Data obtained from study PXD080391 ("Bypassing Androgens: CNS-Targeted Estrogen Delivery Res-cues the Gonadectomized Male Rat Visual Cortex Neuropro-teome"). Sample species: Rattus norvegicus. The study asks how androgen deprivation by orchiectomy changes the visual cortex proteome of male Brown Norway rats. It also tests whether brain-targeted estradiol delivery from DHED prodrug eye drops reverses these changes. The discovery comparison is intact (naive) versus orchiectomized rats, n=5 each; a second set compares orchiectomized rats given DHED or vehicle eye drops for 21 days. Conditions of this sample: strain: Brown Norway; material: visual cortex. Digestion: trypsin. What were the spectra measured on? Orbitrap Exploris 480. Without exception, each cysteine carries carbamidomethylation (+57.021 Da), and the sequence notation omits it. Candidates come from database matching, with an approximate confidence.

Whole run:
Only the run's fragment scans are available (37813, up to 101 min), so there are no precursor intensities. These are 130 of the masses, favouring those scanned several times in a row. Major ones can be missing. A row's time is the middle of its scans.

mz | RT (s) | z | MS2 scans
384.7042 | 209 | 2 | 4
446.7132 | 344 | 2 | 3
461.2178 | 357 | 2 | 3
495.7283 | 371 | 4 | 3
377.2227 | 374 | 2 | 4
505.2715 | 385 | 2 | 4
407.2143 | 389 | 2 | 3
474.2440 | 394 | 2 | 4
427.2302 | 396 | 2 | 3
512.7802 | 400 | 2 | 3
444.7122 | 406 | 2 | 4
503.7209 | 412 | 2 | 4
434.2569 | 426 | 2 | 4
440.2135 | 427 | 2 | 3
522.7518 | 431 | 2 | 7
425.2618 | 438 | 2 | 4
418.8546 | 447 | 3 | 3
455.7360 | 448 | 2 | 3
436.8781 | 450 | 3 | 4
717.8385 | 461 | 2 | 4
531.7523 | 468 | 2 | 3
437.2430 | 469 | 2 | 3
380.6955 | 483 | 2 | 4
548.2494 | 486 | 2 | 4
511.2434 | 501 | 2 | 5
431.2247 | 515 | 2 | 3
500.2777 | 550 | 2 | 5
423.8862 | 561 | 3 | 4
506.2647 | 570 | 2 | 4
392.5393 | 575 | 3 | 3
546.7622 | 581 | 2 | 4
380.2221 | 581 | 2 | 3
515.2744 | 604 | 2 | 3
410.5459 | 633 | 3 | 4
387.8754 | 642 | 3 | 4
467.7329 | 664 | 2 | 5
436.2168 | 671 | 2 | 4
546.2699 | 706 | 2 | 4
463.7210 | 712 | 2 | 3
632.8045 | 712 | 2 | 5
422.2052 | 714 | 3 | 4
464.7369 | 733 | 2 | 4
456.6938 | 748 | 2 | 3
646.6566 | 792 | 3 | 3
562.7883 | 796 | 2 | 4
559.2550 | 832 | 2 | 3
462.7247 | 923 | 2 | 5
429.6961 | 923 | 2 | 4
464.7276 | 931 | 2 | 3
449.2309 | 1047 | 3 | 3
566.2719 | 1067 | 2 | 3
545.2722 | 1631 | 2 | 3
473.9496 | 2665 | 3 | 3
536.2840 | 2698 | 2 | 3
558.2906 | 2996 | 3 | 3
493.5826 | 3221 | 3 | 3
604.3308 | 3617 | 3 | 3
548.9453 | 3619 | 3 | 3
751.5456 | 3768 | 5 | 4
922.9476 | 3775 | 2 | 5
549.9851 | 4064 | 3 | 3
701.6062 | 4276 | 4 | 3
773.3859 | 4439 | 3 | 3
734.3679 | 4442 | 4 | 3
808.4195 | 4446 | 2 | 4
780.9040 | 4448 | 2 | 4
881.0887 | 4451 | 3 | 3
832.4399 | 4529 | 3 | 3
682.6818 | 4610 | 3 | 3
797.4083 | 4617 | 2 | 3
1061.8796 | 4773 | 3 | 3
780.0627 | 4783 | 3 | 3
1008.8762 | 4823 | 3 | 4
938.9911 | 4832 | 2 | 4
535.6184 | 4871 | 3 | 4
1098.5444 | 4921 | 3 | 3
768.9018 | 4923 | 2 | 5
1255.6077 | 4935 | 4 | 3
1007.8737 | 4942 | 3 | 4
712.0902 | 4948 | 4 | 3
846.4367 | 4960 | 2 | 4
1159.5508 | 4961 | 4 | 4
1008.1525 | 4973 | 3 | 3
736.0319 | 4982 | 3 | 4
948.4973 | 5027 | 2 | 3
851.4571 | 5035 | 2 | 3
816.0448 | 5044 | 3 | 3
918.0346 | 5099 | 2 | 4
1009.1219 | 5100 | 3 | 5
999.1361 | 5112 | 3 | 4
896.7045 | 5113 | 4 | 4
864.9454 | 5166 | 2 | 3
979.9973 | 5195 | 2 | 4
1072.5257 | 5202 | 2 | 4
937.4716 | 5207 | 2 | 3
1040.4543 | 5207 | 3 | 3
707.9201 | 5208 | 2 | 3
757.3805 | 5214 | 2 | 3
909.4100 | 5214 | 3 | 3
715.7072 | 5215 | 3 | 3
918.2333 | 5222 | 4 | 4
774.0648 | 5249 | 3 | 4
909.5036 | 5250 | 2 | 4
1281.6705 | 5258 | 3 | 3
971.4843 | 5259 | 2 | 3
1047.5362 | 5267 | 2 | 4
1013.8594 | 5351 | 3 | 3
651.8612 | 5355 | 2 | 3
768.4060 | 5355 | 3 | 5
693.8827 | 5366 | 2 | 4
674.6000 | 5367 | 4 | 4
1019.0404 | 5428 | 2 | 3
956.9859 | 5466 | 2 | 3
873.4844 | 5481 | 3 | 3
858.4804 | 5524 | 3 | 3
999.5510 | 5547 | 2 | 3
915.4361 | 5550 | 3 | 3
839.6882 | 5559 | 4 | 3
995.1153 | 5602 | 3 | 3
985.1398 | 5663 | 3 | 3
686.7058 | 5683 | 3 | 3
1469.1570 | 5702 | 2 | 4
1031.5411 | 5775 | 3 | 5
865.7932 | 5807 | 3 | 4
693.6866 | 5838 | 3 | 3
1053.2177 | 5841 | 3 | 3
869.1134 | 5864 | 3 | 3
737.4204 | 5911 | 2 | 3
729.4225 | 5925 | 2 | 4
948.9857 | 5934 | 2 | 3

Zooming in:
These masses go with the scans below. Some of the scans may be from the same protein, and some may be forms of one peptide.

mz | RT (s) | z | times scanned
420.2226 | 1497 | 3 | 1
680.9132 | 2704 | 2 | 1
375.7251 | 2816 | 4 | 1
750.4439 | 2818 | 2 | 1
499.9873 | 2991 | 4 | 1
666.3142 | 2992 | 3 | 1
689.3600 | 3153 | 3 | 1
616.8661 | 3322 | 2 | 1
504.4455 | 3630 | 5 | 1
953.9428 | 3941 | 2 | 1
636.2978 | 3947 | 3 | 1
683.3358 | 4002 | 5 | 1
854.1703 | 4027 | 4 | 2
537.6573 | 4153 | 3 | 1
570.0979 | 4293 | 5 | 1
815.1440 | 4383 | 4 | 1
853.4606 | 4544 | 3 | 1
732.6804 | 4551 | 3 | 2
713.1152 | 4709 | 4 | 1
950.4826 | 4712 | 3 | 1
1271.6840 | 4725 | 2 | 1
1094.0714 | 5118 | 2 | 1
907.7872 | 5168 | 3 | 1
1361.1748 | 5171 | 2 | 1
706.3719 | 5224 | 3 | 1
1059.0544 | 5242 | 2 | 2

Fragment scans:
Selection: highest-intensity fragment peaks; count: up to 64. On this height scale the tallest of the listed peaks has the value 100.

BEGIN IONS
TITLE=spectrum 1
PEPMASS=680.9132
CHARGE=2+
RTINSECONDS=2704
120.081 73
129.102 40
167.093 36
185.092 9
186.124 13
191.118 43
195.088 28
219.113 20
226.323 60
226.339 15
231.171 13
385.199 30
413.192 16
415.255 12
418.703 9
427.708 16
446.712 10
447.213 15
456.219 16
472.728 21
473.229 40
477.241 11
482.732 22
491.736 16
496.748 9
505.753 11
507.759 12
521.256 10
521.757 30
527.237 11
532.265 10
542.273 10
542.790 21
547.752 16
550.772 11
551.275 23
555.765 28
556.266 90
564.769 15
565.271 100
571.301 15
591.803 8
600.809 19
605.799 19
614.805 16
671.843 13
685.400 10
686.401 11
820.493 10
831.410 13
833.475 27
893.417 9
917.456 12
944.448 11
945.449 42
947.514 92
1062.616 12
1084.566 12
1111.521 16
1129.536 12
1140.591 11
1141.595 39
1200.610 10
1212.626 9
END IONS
Labelled peaks: 820.493 y(7), 1062.616 y(9), 129.102 y(1)-H2O, 120.081 imm F
Candidate sequences: {"IGKIEGFEVLKK": "toss-up"}
Protein: Protein phosphatase 1 regulatory subunit 7 (Ppp1r7, Q5HZV9), if the peptide is right
Another precursor seems to contribute: FAGHNFRNPSVL/2 at m/z 679.85, with 219.113 b(2), 231.171 y(2), 413.192 b(4), 415.255 y(4), 527.237 b(5), 685.400 y(6), 944.448 b(8), 1140.591 y(10)

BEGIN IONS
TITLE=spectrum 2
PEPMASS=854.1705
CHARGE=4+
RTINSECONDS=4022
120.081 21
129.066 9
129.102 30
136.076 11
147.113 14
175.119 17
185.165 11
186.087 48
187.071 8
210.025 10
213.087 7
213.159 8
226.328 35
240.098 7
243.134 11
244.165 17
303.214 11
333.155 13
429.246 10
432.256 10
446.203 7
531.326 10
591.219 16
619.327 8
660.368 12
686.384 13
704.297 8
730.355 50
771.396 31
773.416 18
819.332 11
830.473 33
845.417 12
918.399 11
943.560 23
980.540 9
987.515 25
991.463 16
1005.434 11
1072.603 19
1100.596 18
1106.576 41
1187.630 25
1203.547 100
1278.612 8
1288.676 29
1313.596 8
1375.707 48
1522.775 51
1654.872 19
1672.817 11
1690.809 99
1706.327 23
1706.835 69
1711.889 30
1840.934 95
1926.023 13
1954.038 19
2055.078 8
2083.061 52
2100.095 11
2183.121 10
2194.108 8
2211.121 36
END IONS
Labelled peaks: 147.113 y(1), 244.165 y(2), 730.355 y(7), 991.463 y(10), 1203.547 y(12), 771.396 b(12)++, 1654.872 b(13), 1711.889 b(14), 1840.934 b(15), 2083.061 b(17), 2211.121 b(18), 129.102 y(1)-H2O, 1313.596 y(13)-H2O, 2194.108 b(18)-NH3, 2055.078 a(17), 2183.121 a(18), 120.081 imm F
Candidate sequences: {"REFKPRPQEPFELGELEQPN[+0.9840]GGFPCASAPK": "very likely"}
Protein: Endophilin-A2 (Sh3gl1, O35964)

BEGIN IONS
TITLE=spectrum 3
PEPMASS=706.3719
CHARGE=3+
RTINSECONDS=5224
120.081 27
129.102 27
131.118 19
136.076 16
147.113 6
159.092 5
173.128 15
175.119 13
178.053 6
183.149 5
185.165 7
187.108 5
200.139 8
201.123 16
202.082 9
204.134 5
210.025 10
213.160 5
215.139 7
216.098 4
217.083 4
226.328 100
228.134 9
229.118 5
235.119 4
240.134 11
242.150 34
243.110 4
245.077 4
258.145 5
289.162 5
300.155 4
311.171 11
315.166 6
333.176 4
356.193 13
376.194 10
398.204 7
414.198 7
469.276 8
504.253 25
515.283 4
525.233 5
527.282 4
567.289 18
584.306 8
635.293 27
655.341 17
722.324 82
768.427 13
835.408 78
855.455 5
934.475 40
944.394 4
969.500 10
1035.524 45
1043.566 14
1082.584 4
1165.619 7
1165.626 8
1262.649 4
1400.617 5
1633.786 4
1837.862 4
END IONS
Labelled peaks: 175.119 y(1), 289.162 y(2), 376.194 y(3), 504.253 y(4), 635.293 y(5), 722.324 y(6), 835.408 y(7), 934.475 y(8), 1035.524 y(9), 1262.649 y(11), 242.150 b(2), 356.193 b(3), 469.276 b(4), 584.306 b(5), 655.341 b(6), 768.427 b(7), 855.455 b(8), 969.500 b(9), 1082.584 b(10), 1165.619 b(11)-H2O, 173.128 internal LS-CO, 185.165 internal VL-CO, 200.139 internal NL-CO, 201.123 internal LS, 202.082 internal SN, 213.160 internal VL, 215.139 internal LT, 216.098 internal QS, 228.134 internal NL, 229.118 internal LD, 243.110 internal QN, 300.155 internal LDA, 315.166 internal LSN, 414.198 internal NLDA
Candidate sequences: {"LQNLDALSNLTVLSMQSNR": "near certain"}
Protein: Protein phosphatase 1 regulatory subunit 7 (Ppp1r7, Q5HZV9)

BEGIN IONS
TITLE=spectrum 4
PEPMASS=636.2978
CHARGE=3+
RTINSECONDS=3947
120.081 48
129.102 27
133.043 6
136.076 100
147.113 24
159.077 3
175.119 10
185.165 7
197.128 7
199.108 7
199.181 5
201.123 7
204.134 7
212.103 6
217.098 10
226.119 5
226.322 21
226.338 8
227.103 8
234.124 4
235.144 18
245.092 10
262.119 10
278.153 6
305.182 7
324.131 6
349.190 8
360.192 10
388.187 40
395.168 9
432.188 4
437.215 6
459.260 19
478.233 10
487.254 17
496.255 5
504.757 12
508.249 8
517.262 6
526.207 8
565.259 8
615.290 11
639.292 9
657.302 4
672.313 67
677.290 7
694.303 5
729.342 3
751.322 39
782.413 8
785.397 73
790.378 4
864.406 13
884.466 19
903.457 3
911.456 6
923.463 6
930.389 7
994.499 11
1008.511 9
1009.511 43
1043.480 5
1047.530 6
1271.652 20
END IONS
Labelled peaks: 175.119 y(1), 565.259 y(4), 694.303 y(5), 751.322 y(6), 864.406 y(7), 212.103 b(2), 432.188 b(4), 657.302 b(6), 930.389 b(9), 1043.480 b(10), 729.342 y(13)-H2O++, 639.292 b(6)-H2O, 133.043 imm C(cam), 136.076 imm Y
Candidate sequences: {"NPGYPQSEGLLGECMVR": "near certain"}
Protein: Endophilin-A2 (Sh3gl1, O35964)
Another precursor seems to contribute: DLKQEDFQLLCPDGTK/3 at m/z 636.31, with 147.113 y(1), 305.182 y(3), 517.262 y(5), 677.290 y(6), 790.378 y(7), 903.457 y(8)

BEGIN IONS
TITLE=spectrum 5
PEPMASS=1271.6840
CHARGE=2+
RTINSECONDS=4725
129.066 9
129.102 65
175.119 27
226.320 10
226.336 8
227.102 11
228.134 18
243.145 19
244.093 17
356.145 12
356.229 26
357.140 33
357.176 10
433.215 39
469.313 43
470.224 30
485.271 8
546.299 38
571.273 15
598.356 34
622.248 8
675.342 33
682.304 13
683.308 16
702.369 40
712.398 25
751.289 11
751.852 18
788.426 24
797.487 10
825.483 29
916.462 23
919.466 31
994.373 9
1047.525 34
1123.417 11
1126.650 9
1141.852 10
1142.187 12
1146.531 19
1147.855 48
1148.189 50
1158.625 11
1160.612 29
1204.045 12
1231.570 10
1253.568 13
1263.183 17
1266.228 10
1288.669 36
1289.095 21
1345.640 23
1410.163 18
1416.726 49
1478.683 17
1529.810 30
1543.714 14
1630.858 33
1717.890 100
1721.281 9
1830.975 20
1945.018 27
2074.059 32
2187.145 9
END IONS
Labelled peaks: 175.119 y(1), 433.215 y(4), 546.299 y(5), 675.342 y(6), 788.426 y(7), 919.466 y(8), 1047.525 y(9), 1160.612 y(10), 1288.669 y(11), 1416.726 y(12), 1529.810 y(13), 1630.858 y(14), 1717.890 y(15), 1830.975 y(16), 1945.018 y(17), 2074.059 y(18), 2187.145 y(19), 228.134 b(2), 356.229 b(3), 469.313 b(4), 598.356 b(5), 712.398 b(6), 825.483 b(7), 1126.650 b(10), 797.487 a(7), 1263.183 p-NH3++, 243.145 internal NK, 244.093 internal EN, 357.176 internal IEN, 485.271 internal NKIE
Candidate sequences: {"INKIENISTLQQLQMLELGSNR": "near certain"}
Protein: Protein phosphatase 1 regulatory subunit 7 (Ppp1r7, Q5HZV9)

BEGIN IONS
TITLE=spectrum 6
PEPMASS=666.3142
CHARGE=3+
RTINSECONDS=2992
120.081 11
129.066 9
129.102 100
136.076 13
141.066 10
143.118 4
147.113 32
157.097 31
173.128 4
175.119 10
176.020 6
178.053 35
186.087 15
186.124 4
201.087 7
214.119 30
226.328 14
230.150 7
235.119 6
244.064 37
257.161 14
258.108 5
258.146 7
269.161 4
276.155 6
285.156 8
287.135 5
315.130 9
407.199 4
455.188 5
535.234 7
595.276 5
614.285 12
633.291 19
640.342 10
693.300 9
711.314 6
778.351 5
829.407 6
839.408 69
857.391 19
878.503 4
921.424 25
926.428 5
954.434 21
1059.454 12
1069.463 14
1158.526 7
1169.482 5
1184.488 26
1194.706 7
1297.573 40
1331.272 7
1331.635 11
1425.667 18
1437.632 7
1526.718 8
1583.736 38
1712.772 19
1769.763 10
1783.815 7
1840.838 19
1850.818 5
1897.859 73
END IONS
Labelled peaks: 147.113 y(1), 276.155 y(2), 407.199 y(3), 839.408 y(6), 954.434 y(7), 1069.463 y(8), 535.234 y(8)++, 1184.488 y(9), 1297.573 y(10), 1425.667 y(11), 1526.718 y(12), 1583.736 y(13), 1712.772 y(14), 1783.815 y(15), 595.276 y(15)+++, 1840.838 y(16), 614.285 y(16)+++, 1897.859 y(17), 633.291 y(17)+++, 157.097 b(2), 214.119 b(3), 285.156 b(4), 1158.526 b(12), 1850.818 b(17), 258.146 y(2)-H2O, 129.102 a(2), 186.124 a(3), 257.161 a(4), 129.066 internal GA, 186.087 internal GGA, 201.087 internal AE, 230.150 internal TK, 258.108 internal GAE, 315.130 internal GGAE, 120.081 imm F
Candidate sequences: {"VGGAEGTKLDDDFREMEK": "near certain"}
Protein: Endophilin-A2 (Sh3gl1, O35964)

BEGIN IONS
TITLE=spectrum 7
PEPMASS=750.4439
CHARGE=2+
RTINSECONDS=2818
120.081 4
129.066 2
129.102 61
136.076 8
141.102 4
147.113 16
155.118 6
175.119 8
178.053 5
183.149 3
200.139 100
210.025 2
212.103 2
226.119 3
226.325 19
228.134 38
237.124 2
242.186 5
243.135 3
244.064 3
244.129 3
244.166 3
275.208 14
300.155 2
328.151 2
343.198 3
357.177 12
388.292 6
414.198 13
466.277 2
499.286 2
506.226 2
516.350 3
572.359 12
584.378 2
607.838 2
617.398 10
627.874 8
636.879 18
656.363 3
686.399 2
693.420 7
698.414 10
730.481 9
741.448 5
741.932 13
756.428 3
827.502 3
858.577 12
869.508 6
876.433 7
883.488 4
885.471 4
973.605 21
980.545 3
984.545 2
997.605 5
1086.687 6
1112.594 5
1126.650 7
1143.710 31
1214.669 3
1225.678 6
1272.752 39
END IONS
Labelled peaks: 147.113 y(1), 275.208 y(2), 388.292 y(3), 516.350 y(4), 617.398 y(5), 730.481 y(6), 858.577 y(7), 973.605 y(8), 1086.687 y(9), 1143.710 y(10), 572.359 y(10)++, 1272.752 y(11), 636.879 y(11)++, 693.420 y(12)++, 228.134 b(2), 357.177 b(3), 414.198 b(4), 883.488 b(8), 1112.594 b(10), 1225.678 b(11), 129.102 y(1)-H2O, 627.874 y(11)-H2O++, 200.139 a(2), 741.932 p-NH3++, 242.186 internal KL, 243.135 internal IE, 244.129 internal DK, 300.155 internal IEG, 343.198 internal LTQ
Candidate sequences: {"NIEGIDKLTQLKK": "near certain"}
Protein: Protein phosphatase 1 regulatory subunit 7 (Ppp1r7, Q5HZV9)

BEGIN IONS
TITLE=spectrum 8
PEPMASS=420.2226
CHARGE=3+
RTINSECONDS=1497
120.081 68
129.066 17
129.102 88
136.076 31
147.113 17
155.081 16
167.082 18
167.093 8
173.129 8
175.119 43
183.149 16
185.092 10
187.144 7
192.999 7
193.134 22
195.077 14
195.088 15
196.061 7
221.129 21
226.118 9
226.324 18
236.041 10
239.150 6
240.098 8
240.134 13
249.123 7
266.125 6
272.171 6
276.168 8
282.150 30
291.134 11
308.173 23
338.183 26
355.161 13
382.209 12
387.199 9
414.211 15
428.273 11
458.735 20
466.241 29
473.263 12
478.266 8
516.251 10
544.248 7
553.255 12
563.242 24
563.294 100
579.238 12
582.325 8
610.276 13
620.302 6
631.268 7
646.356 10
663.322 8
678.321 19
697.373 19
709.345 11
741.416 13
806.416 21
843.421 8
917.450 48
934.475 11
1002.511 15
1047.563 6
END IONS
Labelled peaks: 175.119 y(1), 338.183 y(2), 466.241 y(3), 563.294 y(4), 282.150 y(4)++, 678.321 y(5), 806.416 y(6), 934.475 y(7), 1047.563 y(8), 382.209 y(9)+++, 917.450 y(7)-NH3, 458.735 y(7)-H2O++, 195.077 b(2)-NH3, 582.325 internal PLQKD, 136.076 imm Y
Candidate sequences: {"NPLQKDPQYR": "near certain"}
Protein: Protein phosphatase 1 regulatory subunit 7 (Ppp1r7, Q5HZV9)

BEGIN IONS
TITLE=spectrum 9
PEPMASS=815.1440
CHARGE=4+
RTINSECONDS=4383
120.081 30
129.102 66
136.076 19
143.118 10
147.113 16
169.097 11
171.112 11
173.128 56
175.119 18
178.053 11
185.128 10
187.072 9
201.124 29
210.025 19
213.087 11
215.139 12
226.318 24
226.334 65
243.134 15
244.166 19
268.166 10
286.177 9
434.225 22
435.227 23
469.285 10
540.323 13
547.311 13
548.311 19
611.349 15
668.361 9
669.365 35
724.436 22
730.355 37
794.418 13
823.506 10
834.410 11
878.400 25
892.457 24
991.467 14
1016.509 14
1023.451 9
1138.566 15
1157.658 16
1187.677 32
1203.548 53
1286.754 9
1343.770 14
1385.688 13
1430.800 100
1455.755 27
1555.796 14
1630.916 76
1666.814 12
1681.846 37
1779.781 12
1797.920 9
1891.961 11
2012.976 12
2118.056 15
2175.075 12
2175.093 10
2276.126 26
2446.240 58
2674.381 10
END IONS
Against scan 2, the neutral mass is about 156.11 Da lighter. The peaks in common include scan 2's y(1), y(2), y(7), y(10) and y(12). Moved by the same mass: that scan's b(14) to 1555.796 (b(13) here).
Labelled peaks: 147.113 y(1), 244.166 y(2), 730.355 y(7), 991.467 y(10), 1203.548 y(12), 1385.688 b(11), 1555.796 b(13), 1797.920 b(15), 129.102 y(1)-H2O, 1666.814 b(14)-H2O, 834.410 b(14)-NH3++, 120.081 imm F
Candidate sequences: {"EFKPRPQEPFELGELEQPN[+0.9840]GGFPCASAPK": "very likely"}
Protein: Endophilin-A2 (Sh3gl1, O35964)

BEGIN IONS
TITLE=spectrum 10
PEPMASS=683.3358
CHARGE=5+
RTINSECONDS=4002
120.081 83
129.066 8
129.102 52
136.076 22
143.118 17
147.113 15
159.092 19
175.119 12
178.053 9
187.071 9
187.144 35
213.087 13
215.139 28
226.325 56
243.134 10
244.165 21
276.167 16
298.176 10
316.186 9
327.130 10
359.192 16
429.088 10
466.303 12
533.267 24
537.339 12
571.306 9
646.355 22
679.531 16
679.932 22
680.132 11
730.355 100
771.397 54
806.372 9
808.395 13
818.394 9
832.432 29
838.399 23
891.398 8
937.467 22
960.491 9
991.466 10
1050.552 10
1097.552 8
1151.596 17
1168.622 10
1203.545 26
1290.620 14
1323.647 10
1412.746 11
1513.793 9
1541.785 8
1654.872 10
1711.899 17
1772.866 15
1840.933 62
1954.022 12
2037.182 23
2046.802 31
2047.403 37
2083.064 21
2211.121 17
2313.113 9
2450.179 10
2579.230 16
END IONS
Against scan 2, the neutral mass is about 1.01 Da lighter. Shared peaks include that scan's b(14), b(15), b(17), b(18), y(1), y(2), y(7) and y(10).
Labelled peaks: 147.113 y(1), 244.165 y(2), 730.355 y(7), 991.466 y(10), 1168.622 b(9), 1412.746 b(11), 1541.785 b(12), 771.397 b(12)++, 1654.872 b(13), 1711.899 b(14), 571.306 b(14)+++, 1840.933 b(15), 1954.022 b(16), 2083.064 b(17), 2211.121 b(18), 129.102 y(1)-H2O, 298.176 y(3)-NH3, 1151.596 b(9)-NH3, 1097.552 b(18)-NH3++, 1513.793 a(12), 679.932 p-NH3^5, 120.081 imm F, 680.132 p-NH3^5 isotope
Candidate sequences: {"REFKPRPQEPFELGELEQPNGGFPCASAPK": "very likely"}
Protein: Endophilin-A2 (Sh3gl1, O35964)
Another precursor seems to contribute: TLTIVDTGIGM[+15.9949]TK/2 at m/z 683.37, with 215.139 b(2), 316.186 b(3), 838.399 y(8), 937.467 y(9), 1050.552 y(10)

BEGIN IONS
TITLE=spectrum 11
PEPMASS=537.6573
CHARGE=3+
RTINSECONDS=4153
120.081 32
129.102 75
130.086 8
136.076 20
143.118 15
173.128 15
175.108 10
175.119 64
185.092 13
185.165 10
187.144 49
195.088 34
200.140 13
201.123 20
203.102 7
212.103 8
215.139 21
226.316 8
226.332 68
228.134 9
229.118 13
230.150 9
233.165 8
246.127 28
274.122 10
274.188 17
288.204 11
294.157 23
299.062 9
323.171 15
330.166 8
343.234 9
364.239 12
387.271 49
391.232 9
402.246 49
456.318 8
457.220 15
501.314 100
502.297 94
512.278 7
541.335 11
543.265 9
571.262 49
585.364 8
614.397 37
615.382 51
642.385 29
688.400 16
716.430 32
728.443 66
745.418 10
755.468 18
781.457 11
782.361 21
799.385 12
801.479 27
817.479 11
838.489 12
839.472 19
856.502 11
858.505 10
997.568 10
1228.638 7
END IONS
Labelled peaks: 175.119 y(1), 288.204 y(2), 402.246 y(3), 501.314 y(4), 614.397 y(5), 728.443 y(6), 856.502 y(7), 215.139 b(2), 343.234 b(3), 456.318 b(4), 585.364 b(5), 642.385 b(6), 755.468 b(7), 997.568 b(9), 839.472 y(7)-NH3, 187.144 a(2)
Candidate sequences: {"LTKIEGLQNLVNLR": "near certain"}
Protein: Protein phosphatase 1 regulatory subunit 7 (Ppp1r7, Q5HZV9)
Another precursor seems to contribute: HGVYNPNKIFGVTTLDIVR/4 at m/z 536.55, with 195.088 b(2), 274.188 y(2), 294.157 b(3), 387.271 y(3), 457.220 b(4), 502.297 y(4), 571.262 b(5), 615.382 y(5), 716.430 y(6), 782.361 b(7), 817.479 y(7)

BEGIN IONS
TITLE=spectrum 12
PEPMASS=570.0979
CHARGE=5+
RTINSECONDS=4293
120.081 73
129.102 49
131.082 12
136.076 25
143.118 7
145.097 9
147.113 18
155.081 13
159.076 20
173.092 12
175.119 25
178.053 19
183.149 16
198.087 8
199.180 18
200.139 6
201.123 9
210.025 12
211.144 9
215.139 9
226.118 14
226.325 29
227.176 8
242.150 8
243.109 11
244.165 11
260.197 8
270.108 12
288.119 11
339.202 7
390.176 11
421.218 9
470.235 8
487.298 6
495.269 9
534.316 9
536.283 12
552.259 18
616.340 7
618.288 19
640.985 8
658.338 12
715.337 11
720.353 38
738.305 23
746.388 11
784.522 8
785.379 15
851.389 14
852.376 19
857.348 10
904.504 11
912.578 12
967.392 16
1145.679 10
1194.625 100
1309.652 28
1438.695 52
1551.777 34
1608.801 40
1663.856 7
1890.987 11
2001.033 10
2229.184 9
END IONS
Labelled peaks: 147.113 y(1), 260.197 y(2), 534.316 y(4), 904.504 y(7), 1145.679 y(9), 1663.856 y(13), 1890.987 y(15), 2229.184 y(18), 243.109 b(2), 390.176 b(3), 618.288 b(5), 715.337 b(6), 129.102 y(1)-H2O, 2001.033 y(16)-H2O, 785.379 b(13)-NH3++, 339.202 internal PLQ, 120.081 imm F
Candidate sequences: {"QNFIDPLQNLCDKDLKEIQHHLK": "near certain"}
Protein: Endophilin-A2 (Sh3gl1, O35964)

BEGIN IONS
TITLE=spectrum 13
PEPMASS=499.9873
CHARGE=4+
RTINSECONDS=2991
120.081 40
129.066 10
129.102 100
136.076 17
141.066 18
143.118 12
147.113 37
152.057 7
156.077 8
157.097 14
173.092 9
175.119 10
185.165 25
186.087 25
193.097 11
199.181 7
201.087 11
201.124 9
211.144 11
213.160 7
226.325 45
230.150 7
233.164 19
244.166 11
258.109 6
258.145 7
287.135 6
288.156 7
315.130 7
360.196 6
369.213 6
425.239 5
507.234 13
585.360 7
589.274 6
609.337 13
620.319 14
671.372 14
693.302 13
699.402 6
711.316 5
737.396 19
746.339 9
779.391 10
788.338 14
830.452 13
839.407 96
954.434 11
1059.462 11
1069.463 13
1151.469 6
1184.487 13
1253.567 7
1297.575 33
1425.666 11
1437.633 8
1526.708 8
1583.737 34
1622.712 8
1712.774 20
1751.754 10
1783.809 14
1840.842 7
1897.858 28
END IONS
Same neutral mass as scan 6, at another charge and at about the same time. The peaks in common include scan 6's y(10), y(11), y(12), y(13), y(14), y(15), y(16) and y(17).
Labelled peaks: 147.113 y(1), 839.407 y(6), 954.434 y(7), 1069.463 y(8), 1184.487 y(9), 1297.575 y(10), 1425.666 y(11), 1526.708 y(12), 1583.737 y(13), 1712.774 y(14), 1783.809 y(15), 1840.842 y(16), 1897.858 y(17), 157.097 b(2), 258.145 y(2)-H2O, 129.102 a(2), 129.066 internal GA, 173.092 internal AE-CO, 186.087 internal GGA, 201.087 internal AE, 230.150 internal TK, 258.109 internal GAE, 315.130 internal GGAE, 120.081 imm F
Candidate sequences: {"VGGAEGTKLDDDFREMEK": "near certain"}
Protein: Endophilin-A2 (Sh3gl1, O35964)

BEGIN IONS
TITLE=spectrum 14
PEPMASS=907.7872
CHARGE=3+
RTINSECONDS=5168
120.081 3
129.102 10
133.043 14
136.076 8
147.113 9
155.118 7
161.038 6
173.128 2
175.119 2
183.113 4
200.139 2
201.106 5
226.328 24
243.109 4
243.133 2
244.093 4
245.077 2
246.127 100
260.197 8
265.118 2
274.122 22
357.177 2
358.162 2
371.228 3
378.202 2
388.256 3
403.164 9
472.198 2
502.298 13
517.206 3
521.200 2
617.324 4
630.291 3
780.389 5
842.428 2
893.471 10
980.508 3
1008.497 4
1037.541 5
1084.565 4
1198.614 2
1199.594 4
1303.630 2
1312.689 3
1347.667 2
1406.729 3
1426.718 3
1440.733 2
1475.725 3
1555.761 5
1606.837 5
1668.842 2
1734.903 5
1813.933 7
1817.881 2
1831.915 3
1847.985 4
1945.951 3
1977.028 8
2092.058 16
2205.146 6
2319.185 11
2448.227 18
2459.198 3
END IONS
Labelled peaks: 147.113 y(1), 260.197 y(2), 388.256 y(3), 502.298 y(4), 617.324 y(5), 780.389 y(6), 893.471 y(7), 1008.497 y(8), 1406.729 y(11), 1606.837 y(13), 1734.903 y(14), 1847.985 y(15), 1977.028 y(16), 2092.058 y(17), 2205.146 y(18), 2319.185 y(19), 2448.227 y(20), 274.122 b(2), 403.164 b(3), 517.206 b(4), 630.291 b(5), 129.102 y(1)-H2O, 371.228 y(3)-NH3, 980.508 y(16)-NH3++, 133.043 a(1), 246.127 a(2), 243.109 internal NQ, 243.133 internal IE, 244.093 internal EN, 245.077 internal DE, 357.177 internal IEN, 358.162 internal LDE, 521.200 internal YDNQ, 136.076 imm Y
Candidate sequences: {"CIENLDELQSLRELDLYDNQIK": "near certain"}
Protein: Protein phosphatase 1 regulatory subunit 7 (Ppp1r7, Q5HZV9)

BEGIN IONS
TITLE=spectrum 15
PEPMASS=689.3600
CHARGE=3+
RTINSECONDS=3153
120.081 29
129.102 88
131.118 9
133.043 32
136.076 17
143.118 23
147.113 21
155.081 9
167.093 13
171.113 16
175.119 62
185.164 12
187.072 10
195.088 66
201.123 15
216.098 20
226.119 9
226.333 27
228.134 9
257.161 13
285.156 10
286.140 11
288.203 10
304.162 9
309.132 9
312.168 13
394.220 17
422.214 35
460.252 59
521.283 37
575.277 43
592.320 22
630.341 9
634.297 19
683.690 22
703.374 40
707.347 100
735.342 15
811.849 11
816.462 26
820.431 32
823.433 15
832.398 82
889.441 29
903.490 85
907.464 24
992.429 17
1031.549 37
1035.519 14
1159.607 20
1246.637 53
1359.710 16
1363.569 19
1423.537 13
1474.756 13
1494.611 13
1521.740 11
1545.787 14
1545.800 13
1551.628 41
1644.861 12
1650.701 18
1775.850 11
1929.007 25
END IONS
Labelled peaks: 175.119 y(1), 304.162 y(2), 460.252 y(4), 575.277 y(5), 703.374 y(6), 816.462 y(7), 903.490 y(8), 1031.549 y(9), 1159.607 y(10), 1246.637 y(11), 1474.756 y(13), 1545.787 y(14), 1644.861 y(15), 1929.007 y(19), 195.088 b(2), 309.132 b(4), 422.214 b(5), 521.283 b(6), 592.320 b(7), 707.347 b(8), 820.431 b(9), 907.464 b(10), 1035.519 b(11), 167.093 a(2), 394.220 a(5), 683.690 p-NH3+++, 143.118 internal GI-CO, 171.113 internal GI, 187.072 internal AD, 201.123 internal LS, 216.098 internal SQ, 228.134 internal GGI, 285.156 internal GGGI, 286.140 internal VAD
Candidate sequences: {"HGGGIVADLSQQSLKDGVER": "near certain"}
Protein: Protein phosphatase 1 regulatory subunit 7 (Ppp1r7, Q5HZV9)

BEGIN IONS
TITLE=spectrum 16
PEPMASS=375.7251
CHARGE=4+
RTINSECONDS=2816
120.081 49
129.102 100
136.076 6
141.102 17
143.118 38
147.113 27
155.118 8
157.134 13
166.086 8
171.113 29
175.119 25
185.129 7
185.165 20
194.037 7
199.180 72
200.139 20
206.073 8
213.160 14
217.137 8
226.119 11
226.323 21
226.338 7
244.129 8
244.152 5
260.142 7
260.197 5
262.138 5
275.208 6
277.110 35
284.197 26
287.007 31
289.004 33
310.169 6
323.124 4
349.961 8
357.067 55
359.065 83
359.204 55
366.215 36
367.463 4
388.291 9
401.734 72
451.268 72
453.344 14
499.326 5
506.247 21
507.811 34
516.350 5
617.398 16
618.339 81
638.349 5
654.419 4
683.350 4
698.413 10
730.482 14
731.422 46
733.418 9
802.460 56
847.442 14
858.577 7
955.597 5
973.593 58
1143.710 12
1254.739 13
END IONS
The same neutral mass as scan 7, at another charge and at about the same time. Recurring here: that scan's y(1), y(2), y(3), y(4), y(5), y(6), y(7) and y(10).
Labelled peaks: 147.113 y(1), 275.208 y(2), 388.291 y(3), 516.350 y(4), 617.398 y(5), 730.482 y(6), 858.577 y(7), 1143.710 y(10), 129.102 y(1)-H2O, 499.326 y(4)-NH3, 955.597 y(8)-H2O, 1254.739 y(11)-H2O, 200.139 a(2)
Candidate sequences: {"NIEGIDKLTQLKK": "very likely"}
Protein: Protein phosphatase 1 regulatory subunit 7 (Ppp1r7, Q5HZV9)
Another precursor seems to contribute: LIVALMKPSR/3 at m/z 376.57, with 175.119 y(1), 359.204 y(3), 618.339 y(5), 731.422 y(6), 802.460 y(7)

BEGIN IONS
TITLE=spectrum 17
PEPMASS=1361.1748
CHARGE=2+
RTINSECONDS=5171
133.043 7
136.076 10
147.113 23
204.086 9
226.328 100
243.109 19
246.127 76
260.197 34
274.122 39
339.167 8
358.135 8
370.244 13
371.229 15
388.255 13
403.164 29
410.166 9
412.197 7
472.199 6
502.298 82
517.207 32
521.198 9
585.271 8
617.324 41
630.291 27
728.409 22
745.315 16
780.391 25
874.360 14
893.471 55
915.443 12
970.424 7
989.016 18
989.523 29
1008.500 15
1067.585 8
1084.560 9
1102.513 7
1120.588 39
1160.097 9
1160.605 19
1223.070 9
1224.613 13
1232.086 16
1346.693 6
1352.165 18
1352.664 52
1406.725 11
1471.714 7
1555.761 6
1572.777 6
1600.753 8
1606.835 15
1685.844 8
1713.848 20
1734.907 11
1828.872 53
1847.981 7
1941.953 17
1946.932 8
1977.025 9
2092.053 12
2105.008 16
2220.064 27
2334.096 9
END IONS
Same neutral mass as scan 14, in a different charge state and at about the same time. Recurring here: that scan's y(7), y(8), y(11), y(13), y(14), y(15), y(16) and y(17).
Labelled peaks: 147.113 y(1), 260.197 y(2), 388.255 y(3), 502.298 y(4), 617.324 y(5), 780.391 y(6), 893.471 y(7), 1008.500 y(8), 1406.725 y(11), 1606.835 y(13), 1734.907 y(14), 1847.981 y(15), 1977.025 y(16), 989.016 y(16)++, 2092.053 y(17), 1160.097 y(19)++, 1224.613 y(20)++, 274.122 b(2), 403.164 b(3), 517.207 b(4), 630.291 b(5), 745.315 b(6), 874.360 b(7), 1471.714 b(12), 1600.753 b(13), 1713.848 b(14), 1828.872 b(15), 1941.953 b(16), 2105.008 b(17), 2220.064 b(18), 2334.096 b(19), 370.244 y(3)-H2O, 371.229 y(3)-NH3, 970.424 b(8)-NH3, 1223.070 b(20)-NH3++, 133.043 a(1), 246.127 a(2), 1685.844 a(14), 1352.165 p-H2O++, 1352.664 p-NH3++, 243.109 internal NQ, 358.135 internal DNQ, 521.198 internal YDNQ, 136.076 imm Y, 989.523 y(16)++ isotope, 1160.605 y(19)++ isotope
Candidate sequences: {"CIENLDELQSLRELDLYDNQIK": "near certain"}
Protein: Protein phosphatase 1 regulatory subunit 7 (Ppp1r7, Q5HZV9)

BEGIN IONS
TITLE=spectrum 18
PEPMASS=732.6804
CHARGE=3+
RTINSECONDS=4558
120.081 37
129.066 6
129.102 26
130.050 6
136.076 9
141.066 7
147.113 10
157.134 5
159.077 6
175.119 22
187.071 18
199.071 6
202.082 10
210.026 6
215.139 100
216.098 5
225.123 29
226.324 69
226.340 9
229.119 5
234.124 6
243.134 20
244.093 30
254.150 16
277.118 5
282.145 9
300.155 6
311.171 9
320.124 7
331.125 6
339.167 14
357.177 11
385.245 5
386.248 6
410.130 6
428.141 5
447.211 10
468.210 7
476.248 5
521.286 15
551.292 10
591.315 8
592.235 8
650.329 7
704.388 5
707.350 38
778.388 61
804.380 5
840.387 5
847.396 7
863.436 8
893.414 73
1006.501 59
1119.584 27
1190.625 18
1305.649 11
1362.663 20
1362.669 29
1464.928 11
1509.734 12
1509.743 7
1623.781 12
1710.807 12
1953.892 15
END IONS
Labelled peaks: 175.119 y(1), 521.286 y(4), 650.329 y(5), 707.350 y(6), 778.388 y(7), 893.414 y(8), 447.211 y(8)++, 1006.501 y(9), 1119.584 y(10), 1190.625 y(11), 1305.649 y(12), 1362.669 y(13), 1509.734 y(14), 1623.781 y(15), 1710.807 y(16), 1953.892 y(19), 243.134 b(2), 300.155 b(3), 357.177 b(4), 551.292 y(10)-H2O++, 847.396 y(16)-NH3++, 225.123 b(2)-H2O, 282.145 b(3)-H2O, 339.167 b(4)-H2O, 468.210 b(5)-H2O, 215.139 a(2), 129.066 internal AG, 159.077 internal GE-CO, 187.071 internal GE, 202.082 internal SN, 229.119 internal LD, 244.093 internal GGE, 320.124 internal FGD, 331.125 internal ESN, 120.081 imm F
Candidate sequences: {"ELGGESNFGDALLDAGESMKR": "near certain"}
Protein: Endophilin-A2 (Sh3gl1, O35964)

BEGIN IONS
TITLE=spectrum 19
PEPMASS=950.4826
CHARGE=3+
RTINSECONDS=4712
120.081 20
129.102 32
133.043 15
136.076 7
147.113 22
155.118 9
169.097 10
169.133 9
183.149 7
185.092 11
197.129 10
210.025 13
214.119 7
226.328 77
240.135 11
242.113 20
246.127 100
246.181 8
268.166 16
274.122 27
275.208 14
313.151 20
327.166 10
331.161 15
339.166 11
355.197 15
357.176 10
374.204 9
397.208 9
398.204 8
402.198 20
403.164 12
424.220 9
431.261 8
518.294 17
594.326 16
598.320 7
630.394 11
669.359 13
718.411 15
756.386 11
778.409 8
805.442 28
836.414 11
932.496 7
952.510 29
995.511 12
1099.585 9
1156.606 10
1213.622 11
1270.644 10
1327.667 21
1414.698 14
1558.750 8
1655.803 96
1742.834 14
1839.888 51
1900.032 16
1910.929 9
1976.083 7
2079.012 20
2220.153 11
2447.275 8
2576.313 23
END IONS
Relative to scan 14, this peptide measures about 128.09 Da heavier. Recurring here: that scan's b(2), b(3) and y(1). Shifted by that mass: that scan's y(4) to 630.394 (y(5) here), y(15) to 1976.083 (y(16) here), y(17) to 2220.153 (y(18) here), y(19) to 2447.275 (y(20) here), y(20) to 2576.313 (y(21) here).
Labelled peaks: 147.113 y(1), 275.208 y(2), 630.394 y(5), 1976.083 y(16), 2220.153 y(18), 2447.275 y(20), 2576.313 y(21), 274.122 b(2), 403.164 b(3), 129.102 y(1)-H2O, 133.043 a(1), 246.127 a(2), 339.166 internal IEN-H2O, 357.176 internal IEN, 136.076 imm Y
Candidate sequences: {"CIENLDELQSLRELDLYDNQIKK": "very likely"}
Protein: Protein phosphatase 1 regulatory subunit 7 (Ppp1r7, Q5HZV9)

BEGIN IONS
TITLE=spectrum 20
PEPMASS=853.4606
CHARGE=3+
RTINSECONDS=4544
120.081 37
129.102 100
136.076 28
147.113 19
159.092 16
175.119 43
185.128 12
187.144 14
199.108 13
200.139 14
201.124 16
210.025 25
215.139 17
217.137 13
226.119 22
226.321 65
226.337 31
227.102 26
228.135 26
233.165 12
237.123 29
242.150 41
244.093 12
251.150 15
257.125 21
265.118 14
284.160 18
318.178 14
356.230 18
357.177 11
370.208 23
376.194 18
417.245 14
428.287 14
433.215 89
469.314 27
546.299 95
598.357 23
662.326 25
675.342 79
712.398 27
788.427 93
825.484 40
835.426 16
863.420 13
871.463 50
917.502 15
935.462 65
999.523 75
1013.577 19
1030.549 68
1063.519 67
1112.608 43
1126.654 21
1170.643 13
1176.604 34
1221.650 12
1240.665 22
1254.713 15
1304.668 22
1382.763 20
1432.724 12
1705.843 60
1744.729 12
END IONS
Against scan 5, this peptide measures about 16.01 Da heavier. The peaks in common include scan 5's b(6), b(7), b(10), y(1), y(4), y(5), y(6) and y(7). Moved by the same mass: scan 5's y(8) to 935.462, y(9) to 1063.519, y(10) to 1176.604, y(11) to 1304.668, y(12) to 1432.724.
Labelled peaks: 175.119 y(1), 376.194 y(3), 433.215 y(4), 546.299 y(5), 675.342 y(6), 788.427 y(7), 935.462 y(8), 1063.519 y(9), 1176.604 y(10), 1304.668 y(11), 1432.724 y(12), 228.135 b(2), 356.230 b(3), 469.314 b(4), 598.357 b(5), 712.398 b(6), 825.484 b(7), 1126.654 b(10), 1254.713 b(11), 1382.763 b(12), 871.463 y(8)-CH4SO, 999.523 y(9)-CH4SO, 1112.608 y(10)-CH4SO, 1240.665 y(11)-CH4SO, 200.139 a(2), 187.144 internal TL-CO, 201.124 internal IS, 215.139 internal TL, 242.150 internal LQ, 244.093 internal EN, 257.125 internal QQ, 357.177 internal IEN, 370.208 internal LQQ
Candidate sequences: {"INKIENISTLQQLQM[+15.9949]LELGSNR": "near certain"}
Protein: Protein phosphatase 1 regulatory subunit 7 (Ppp1r7, Q5HZV9)

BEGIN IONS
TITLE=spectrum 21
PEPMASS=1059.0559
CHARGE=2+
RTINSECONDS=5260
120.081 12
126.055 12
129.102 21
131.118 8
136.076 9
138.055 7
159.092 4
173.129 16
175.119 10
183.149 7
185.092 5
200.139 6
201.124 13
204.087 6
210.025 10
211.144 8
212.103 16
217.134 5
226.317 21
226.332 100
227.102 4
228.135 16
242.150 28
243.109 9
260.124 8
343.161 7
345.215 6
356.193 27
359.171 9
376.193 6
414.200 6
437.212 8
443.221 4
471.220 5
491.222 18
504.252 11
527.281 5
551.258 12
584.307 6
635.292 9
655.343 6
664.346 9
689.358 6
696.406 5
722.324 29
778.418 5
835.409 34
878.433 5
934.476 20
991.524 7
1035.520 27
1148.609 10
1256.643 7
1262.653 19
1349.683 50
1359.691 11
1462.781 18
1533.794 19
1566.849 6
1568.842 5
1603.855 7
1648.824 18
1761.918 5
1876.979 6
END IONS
The same neutral mass as scan 3, in a different charge state. Shared peaks include that scan's y(3), y(4), y(5), y(6), y(7), y(8), y(9) and y(11).
Labelled peaks: 175.119 y(1), 376.193 y(3), 504.252 y(4), 635.292 y(5), 722.324 y(6), 835.409 y(7), 934.476 y(8), 1035.520 y(9), 1148.609 y(10), 1262.653 y(11), 1349.683 y(12), 1462.781 y(13), 1533.794 y(14), 1648.824 y(15), 1761.918 y(16), 242.150 b(2), 356.193 b(3), 584.307 b(5), 655.343 b(6), 359.171 y(3)-NH3, 173.129 internal LS-CO, 200.139 internal NL-CO, 201.124 internal LS, 228.135 internal NL, 243.109 internal QN, 343.161 internal NLD, 414.200 internal NLDA, 471.220 internal QNLD
Candidate sequences: {"LQNLDALSNLTVLSMQSNR": "near certain"}
Protein: Protein phosphatase 1 regulatory subunit 7 (Ppp1r7, Q5HZV9)

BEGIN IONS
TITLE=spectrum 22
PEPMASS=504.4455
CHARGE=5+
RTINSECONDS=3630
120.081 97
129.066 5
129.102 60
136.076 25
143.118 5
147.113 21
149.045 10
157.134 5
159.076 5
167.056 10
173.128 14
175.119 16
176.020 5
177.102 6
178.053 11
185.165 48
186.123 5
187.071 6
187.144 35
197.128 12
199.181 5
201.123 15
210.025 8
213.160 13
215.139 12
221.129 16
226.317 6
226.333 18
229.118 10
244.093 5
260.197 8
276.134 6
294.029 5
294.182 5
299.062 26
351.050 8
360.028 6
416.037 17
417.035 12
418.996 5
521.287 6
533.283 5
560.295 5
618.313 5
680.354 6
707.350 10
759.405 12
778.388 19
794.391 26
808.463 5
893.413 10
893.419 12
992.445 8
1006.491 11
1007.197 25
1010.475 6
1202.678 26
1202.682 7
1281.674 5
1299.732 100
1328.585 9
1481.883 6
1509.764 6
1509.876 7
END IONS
Relative to scan 18, the neutral mass is about 322.17 Da heavier. The peaks in common include scan 18's y(1), y(4), y(6), y(7), y(8) and y(9).
Labelled peaks: 175.119 y(1), 521.287 y(4), 707.350 y(6), 778.388 y(7), 893.413 y(8), 1006.491 y(9), 560.295 y(10)++, 794.391 y(23)+++, 1328.585 b(13), 992.445 b(10)-NH3, 244.093 internal GGE, 120.081 imm F
Candidate sequences: {"HGKELGGESNFGDALLDAGESMKR": "very likely"}
Protein: Endophilin-A2 (Sh3gl1, O35964)

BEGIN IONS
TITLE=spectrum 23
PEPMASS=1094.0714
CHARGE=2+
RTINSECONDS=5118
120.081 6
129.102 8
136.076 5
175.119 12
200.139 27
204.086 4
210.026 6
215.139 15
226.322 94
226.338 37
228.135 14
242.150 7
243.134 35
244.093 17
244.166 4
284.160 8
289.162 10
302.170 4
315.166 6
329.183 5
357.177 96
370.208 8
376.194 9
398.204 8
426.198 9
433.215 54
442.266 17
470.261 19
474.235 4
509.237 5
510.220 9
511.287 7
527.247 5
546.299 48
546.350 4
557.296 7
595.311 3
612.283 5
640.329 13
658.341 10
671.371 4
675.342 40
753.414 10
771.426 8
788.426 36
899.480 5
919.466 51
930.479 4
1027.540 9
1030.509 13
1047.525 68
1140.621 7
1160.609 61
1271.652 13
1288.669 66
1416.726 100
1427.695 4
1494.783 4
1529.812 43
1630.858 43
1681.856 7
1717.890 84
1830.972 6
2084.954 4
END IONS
Compared with scan 5, this peptide measures about 355.23 Da lighter. Shared peaks include scan 5's y(9), y(10), y(11), y(12), y(13), y(14), y(15) and y(16). Shifted by that mass: that scan's b(5) to 243.134 (b(2) here), b(6) to 357.177 (b(3) here), b(7) to 470.261 (b(4) here), b(10) to 771.426 (b(7) here).
Labelled peaks: 175.119 y(1), 289.162 y(2), 376.194 y(3), 433.215 y(4), 546.299 y(5), 675.342 y(6), 788.426 y(7), 919.466 y(8), 1047.525 y(9), 1160.609 y(10), 1288.669 y(11), 1416.726 y(12), 1529.812 y(13), 1630.858 y(14), 1717.890 y(15), 1830.972 y(16), 243.134 b(2), 357.177 b(3), 470.261 b(4), 557.296 b(5), 658.341 b(6), 771.426 b(7), 899.480 b(8), 1027.540 b(9), 1140.621 b(10), 1271.652 y(11)-NH3, 640.329 b(6)-H2O, 753.414 b(7)-H2O, 215.139 a(2), 329.183 a(3), 442.266 a(4), 200.139 internal NI-CO, 228.135 internal NI, 242.150 internal LQ, 244.093 internal EN, 284.160 internal IST-H2O, 302.170 internal IST, 315.166 internal NIS, 370.208 internal LQQ
Candidate sequences: {"IENISTLQQLQMLELGSNR": "near certain"}
Protein: Protein phosphatase 1 regulatory subunit 7 (Ppp1r7, Q5HZV9)

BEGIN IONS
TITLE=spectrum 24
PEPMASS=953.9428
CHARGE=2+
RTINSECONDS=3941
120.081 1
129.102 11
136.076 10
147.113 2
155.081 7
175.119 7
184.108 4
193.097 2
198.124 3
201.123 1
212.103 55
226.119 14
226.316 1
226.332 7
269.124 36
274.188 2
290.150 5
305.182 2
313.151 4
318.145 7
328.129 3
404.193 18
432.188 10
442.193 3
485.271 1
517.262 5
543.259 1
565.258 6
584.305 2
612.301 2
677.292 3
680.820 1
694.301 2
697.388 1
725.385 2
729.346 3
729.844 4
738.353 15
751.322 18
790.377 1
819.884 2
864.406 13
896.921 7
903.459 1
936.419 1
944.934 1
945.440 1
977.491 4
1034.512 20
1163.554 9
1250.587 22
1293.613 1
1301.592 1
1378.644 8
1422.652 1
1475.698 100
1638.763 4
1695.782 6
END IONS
Same neutral mass as scan 4, in a different charge state and at about the same time. The peaks in common include scan 4's b(2), b(4), y(1), y(4), y(5), y(6) and y(7).
Labelled peaks: 175.119 y(1), 274.188 y(2), 565.258 y(4), 694.301 y(5), 751.322 y(6), 864.406 y(7), 977.491 y(8), 1034.512 y(9), 1163.554 y(10), 1250.587 y(11), 1378.644 y(12), 1475.698 y(13), 738.353 y(13)++, 1638.763 y(14), 819.884 y(14)++, 1695.782 y(15), 896.921 y(16)++, 212.103 b(2), 269.124 b(3), 432.188 b(4), 680.820 y(12)-H2O++, 729.346 y(13)-H2O++, 729.844 y(13)-NH3++, 184.108 a(2), 404.193 a(4), 944.934 p-H2O++, 155.081 internal PG, 198.124 internal PQ-CO, 226.119 internal PQ, 313.151 internal PQS, 318.145 internal PGY, 442.193 internal PQSE, 543.259 internal PGYPQ, 612.301 internal PQSEGL, 136.076 imm Y, 945.440 p-H2O++ isotope
Candidate sequences: {"NPGYPQSEGLLGECMVR": "near certain"}
Protein: Endophilin-A2 (Sh3gl1, O35964)
Another precursor seems to contribute: DLKQEDFQLLCPDGTK/2 at m/z 953.96, with 147.113 y(1), 305.182 y(3), 485.271 b(4), 517.262 y(5), 677.292 y(6), 790.377 y(7), 903.459 y(8), 1293.613 y(11), 1422.652 y(12)

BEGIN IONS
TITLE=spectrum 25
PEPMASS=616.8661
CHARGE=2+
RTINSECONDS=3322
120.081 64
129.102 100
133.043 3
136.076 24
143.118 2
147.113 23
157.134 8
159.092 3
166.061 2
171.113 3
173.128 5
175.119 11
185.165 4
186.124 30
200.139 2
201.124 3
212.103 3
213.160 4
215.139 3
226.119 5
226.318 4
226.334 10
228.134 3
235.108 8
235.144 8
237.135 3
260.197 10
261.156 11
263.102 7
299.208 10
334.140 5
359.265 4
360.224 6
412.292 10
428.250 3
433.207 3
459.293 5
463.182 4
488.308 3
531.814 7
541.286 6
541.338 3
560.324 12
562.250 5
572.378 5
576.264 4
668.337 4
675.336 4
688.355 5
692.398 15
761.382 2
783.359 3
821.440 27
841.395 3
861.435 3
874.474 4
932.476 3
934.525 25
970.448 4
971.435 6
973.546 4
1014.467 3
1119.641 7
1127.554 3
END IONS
Labelled peaks: 147.113 y(1), 260.197 y(2), 359.265 y(3), 488.308 y(4), 692.398 y(6), 821.440 y(7), 934.525 y(8), 531.814 y(9)++, 1119.641 y(10), 560.324 y(10)++, 171.113 b(2), 299.208 b(3), 412.292 b(4), 541.338 b(5), 874.474 b(8), 129.102 y(1)-H2O, 143.118 a(2), 428.250 internal GKIE, 433.207 internal GFEV, 120.081 imm F
Candidate sequences: {"IGKIEGFEVLK": "near certain"}
Protein: Protein phosphatase 1 regulatory subunit 7 (Ppp1r7, Q5HZV9)
Another precursor seems to contribute: FDAERPVDCSVIVVNK/3 at m/z 616.65, with 261.156 y(2), 263.102 b(2), 334.140 b(3), 360.224 y(3), 459.293 y(4), 463.182 b(4), 572.378 y(5)

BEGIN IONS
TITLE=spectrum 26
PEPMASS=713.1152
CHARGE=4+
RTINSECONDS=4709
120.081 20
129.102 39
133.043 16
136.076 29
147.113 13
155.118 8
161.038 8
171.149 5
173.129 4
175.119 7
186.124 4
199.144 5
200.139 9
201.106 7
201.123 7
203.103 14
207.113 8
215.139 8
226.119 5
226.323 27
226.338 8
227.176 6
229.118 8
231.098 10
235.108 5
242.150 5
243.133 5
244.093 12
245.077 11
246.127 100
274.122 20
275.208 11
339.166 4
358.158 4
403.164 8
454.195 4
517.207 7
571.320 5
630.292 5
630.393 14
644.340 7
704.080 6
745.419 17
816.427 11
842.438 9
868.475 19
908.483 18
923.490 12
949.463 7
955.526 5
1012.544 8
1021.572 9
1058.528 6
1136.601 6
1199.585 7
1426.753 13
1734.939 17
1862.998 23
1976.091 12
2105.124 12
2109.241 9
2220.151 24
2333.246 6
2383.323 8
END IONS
The same neutral mass as scan 19, at another charge and at about the same time. The peaks in common include that scan's b(2), b(3), y(1), y(2), y(5), y(16) and y(18).
Labelled peaks: 147.113 y(1), 275.208 y(2), 630.393 y(5), 745.419 y(6), 908.483 y(7), 1021.572 y(8), 1136.601 y(9), 1734.939 y(14), 1862.998 y(15), 1976.091 y(16), 2105.124 y(17), 2220.151 y(18), 2333.246 y(19), 816.427 y(20)+++, 274.122 b(2), 403.164 b(3), 517.207 b(4), 630.292 b(5), 129.102 y(1)-H2O, 923.490 y(15)-NH3++, 133.043 a(1), 246.127 a(2), 173.129 internal SL-CO, 201.123 internal SL, 215.139 internal IE-CO, 229.118 internal LD, 242.150 internal LQ, 243.133 internal IE, 244.093 internal EN, 245.077 internal DE, 358.158 internal LDE, 136.076 imm Y
Candidate sequences: {"CIENLDELQSLRELDLYDNQIKK": "near certain"}
Protein: Protein phosphatase 1 regulatory subunit 7 (Ppp1r7, Q5HZV9)

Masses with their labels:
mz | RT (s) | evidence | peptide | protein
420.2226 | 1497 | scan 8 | NPLQKDPQYR | Ppp1r7
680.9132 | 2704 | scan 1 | IGKIEGFEVLKK (uncertain) | Ppp1r7, if the peptide is right
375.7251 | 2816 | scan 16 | NIEGIDKLTQLKK | Ppp1r7
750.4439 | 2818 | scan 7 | NIEGIDKLTQLKK | Ppp1r7
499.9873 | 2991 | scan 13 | VGGAEGTKLDDDFREMEK | Sh3gl1
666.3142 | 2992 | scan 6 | VGGAEGTKLDDDFREMEK | Sh3gl1
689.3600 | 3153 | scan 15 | HGGGIVADLSQQSLKDGVER | Ppp1r7
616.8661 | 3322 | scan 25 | IGKIEGFEVLK | Ppp1r7
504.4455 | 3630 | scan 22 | HGKELGGESNFGDALLDAGESMKR | Sh3gl1
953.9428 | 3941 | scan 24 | NPGYPQSEGLLGECMVR | Sh3gl1
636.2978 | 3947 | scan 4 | NPGYPQSEGLLGECMVR | Sh3gl1
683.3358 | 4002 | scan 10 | REFKPRPQEPFELGELEQPNGGFPCASAPK | Sh3gl1
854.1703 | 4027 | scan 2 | REFKPRPQEPFELGELEQPN[+0.9840]GGFPCASAPK | Sh3gl1
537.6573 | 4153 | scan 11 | LTKIEGLQNLVNLR | Ppp1r7
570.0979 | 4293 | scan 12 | QNFIDPLQNLCDKDLKEIQHHLK | Sh3gl1
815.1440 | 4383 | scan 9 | EFKPRPQEPFELGELEQPN[+0.9840]GGFPCASAPK | Sh3gl1
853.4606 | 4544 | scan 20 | INKIENISTLQQLQM[+15.9949]LELGSNR | Ppp1r7
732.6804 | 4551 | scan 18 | ELGGESNFGDALLDAGESMKR | Sh3gl1
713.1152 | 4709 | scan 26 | CIENLDELQSLRELDLYDNQIKK | Ppp1r7
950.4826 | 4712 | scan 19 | CIENLDELQSLRELDLYDNQIKK | Ppp1r7
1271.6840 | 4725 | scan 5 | INKIENISTLQQLQMLELGSNR | Ppp1r7
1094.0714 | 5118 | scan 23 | IENISTLQQLQMLELGSNR | Ppp1r7
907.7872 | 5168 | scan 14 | CIENLDELQSLRELDLYDNQIK | Ppp1r7
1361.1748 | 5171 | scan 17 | CIENLDELQSLRELDLYDNQIK | Ppp1r7
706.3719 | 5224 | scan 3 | LQNLDALSNLTVLSMQSNR | Ppp1r7
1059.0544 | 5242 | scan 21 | LQNLDALSNLTVLSMQSNR | Ppp1r7

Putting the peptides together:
- Scans 2, 4, 6, 9, 10, 12, 13, 18, 22 and 24: 7 peptides of Endophilin-A2 (Sh3gl1, O35964). These scans cover residues 21-38, 83-123, 137-159 and 253-282 of its 368 residues.
- Scans 3, 5, 7, 8, 11, 14, 15, 16, 17, 19, 20, 21, 23, 25 and 26: 10 peptides of Protein phosphatase 1 regulatory subunit 7 (Ppp1r7, Q5HZV9). These scans cover residues 35-54, 88-98, 112-134, 156-168, 176-197, 223-255 and 331-340 of its 360 residues. Scan 1 may belong here too.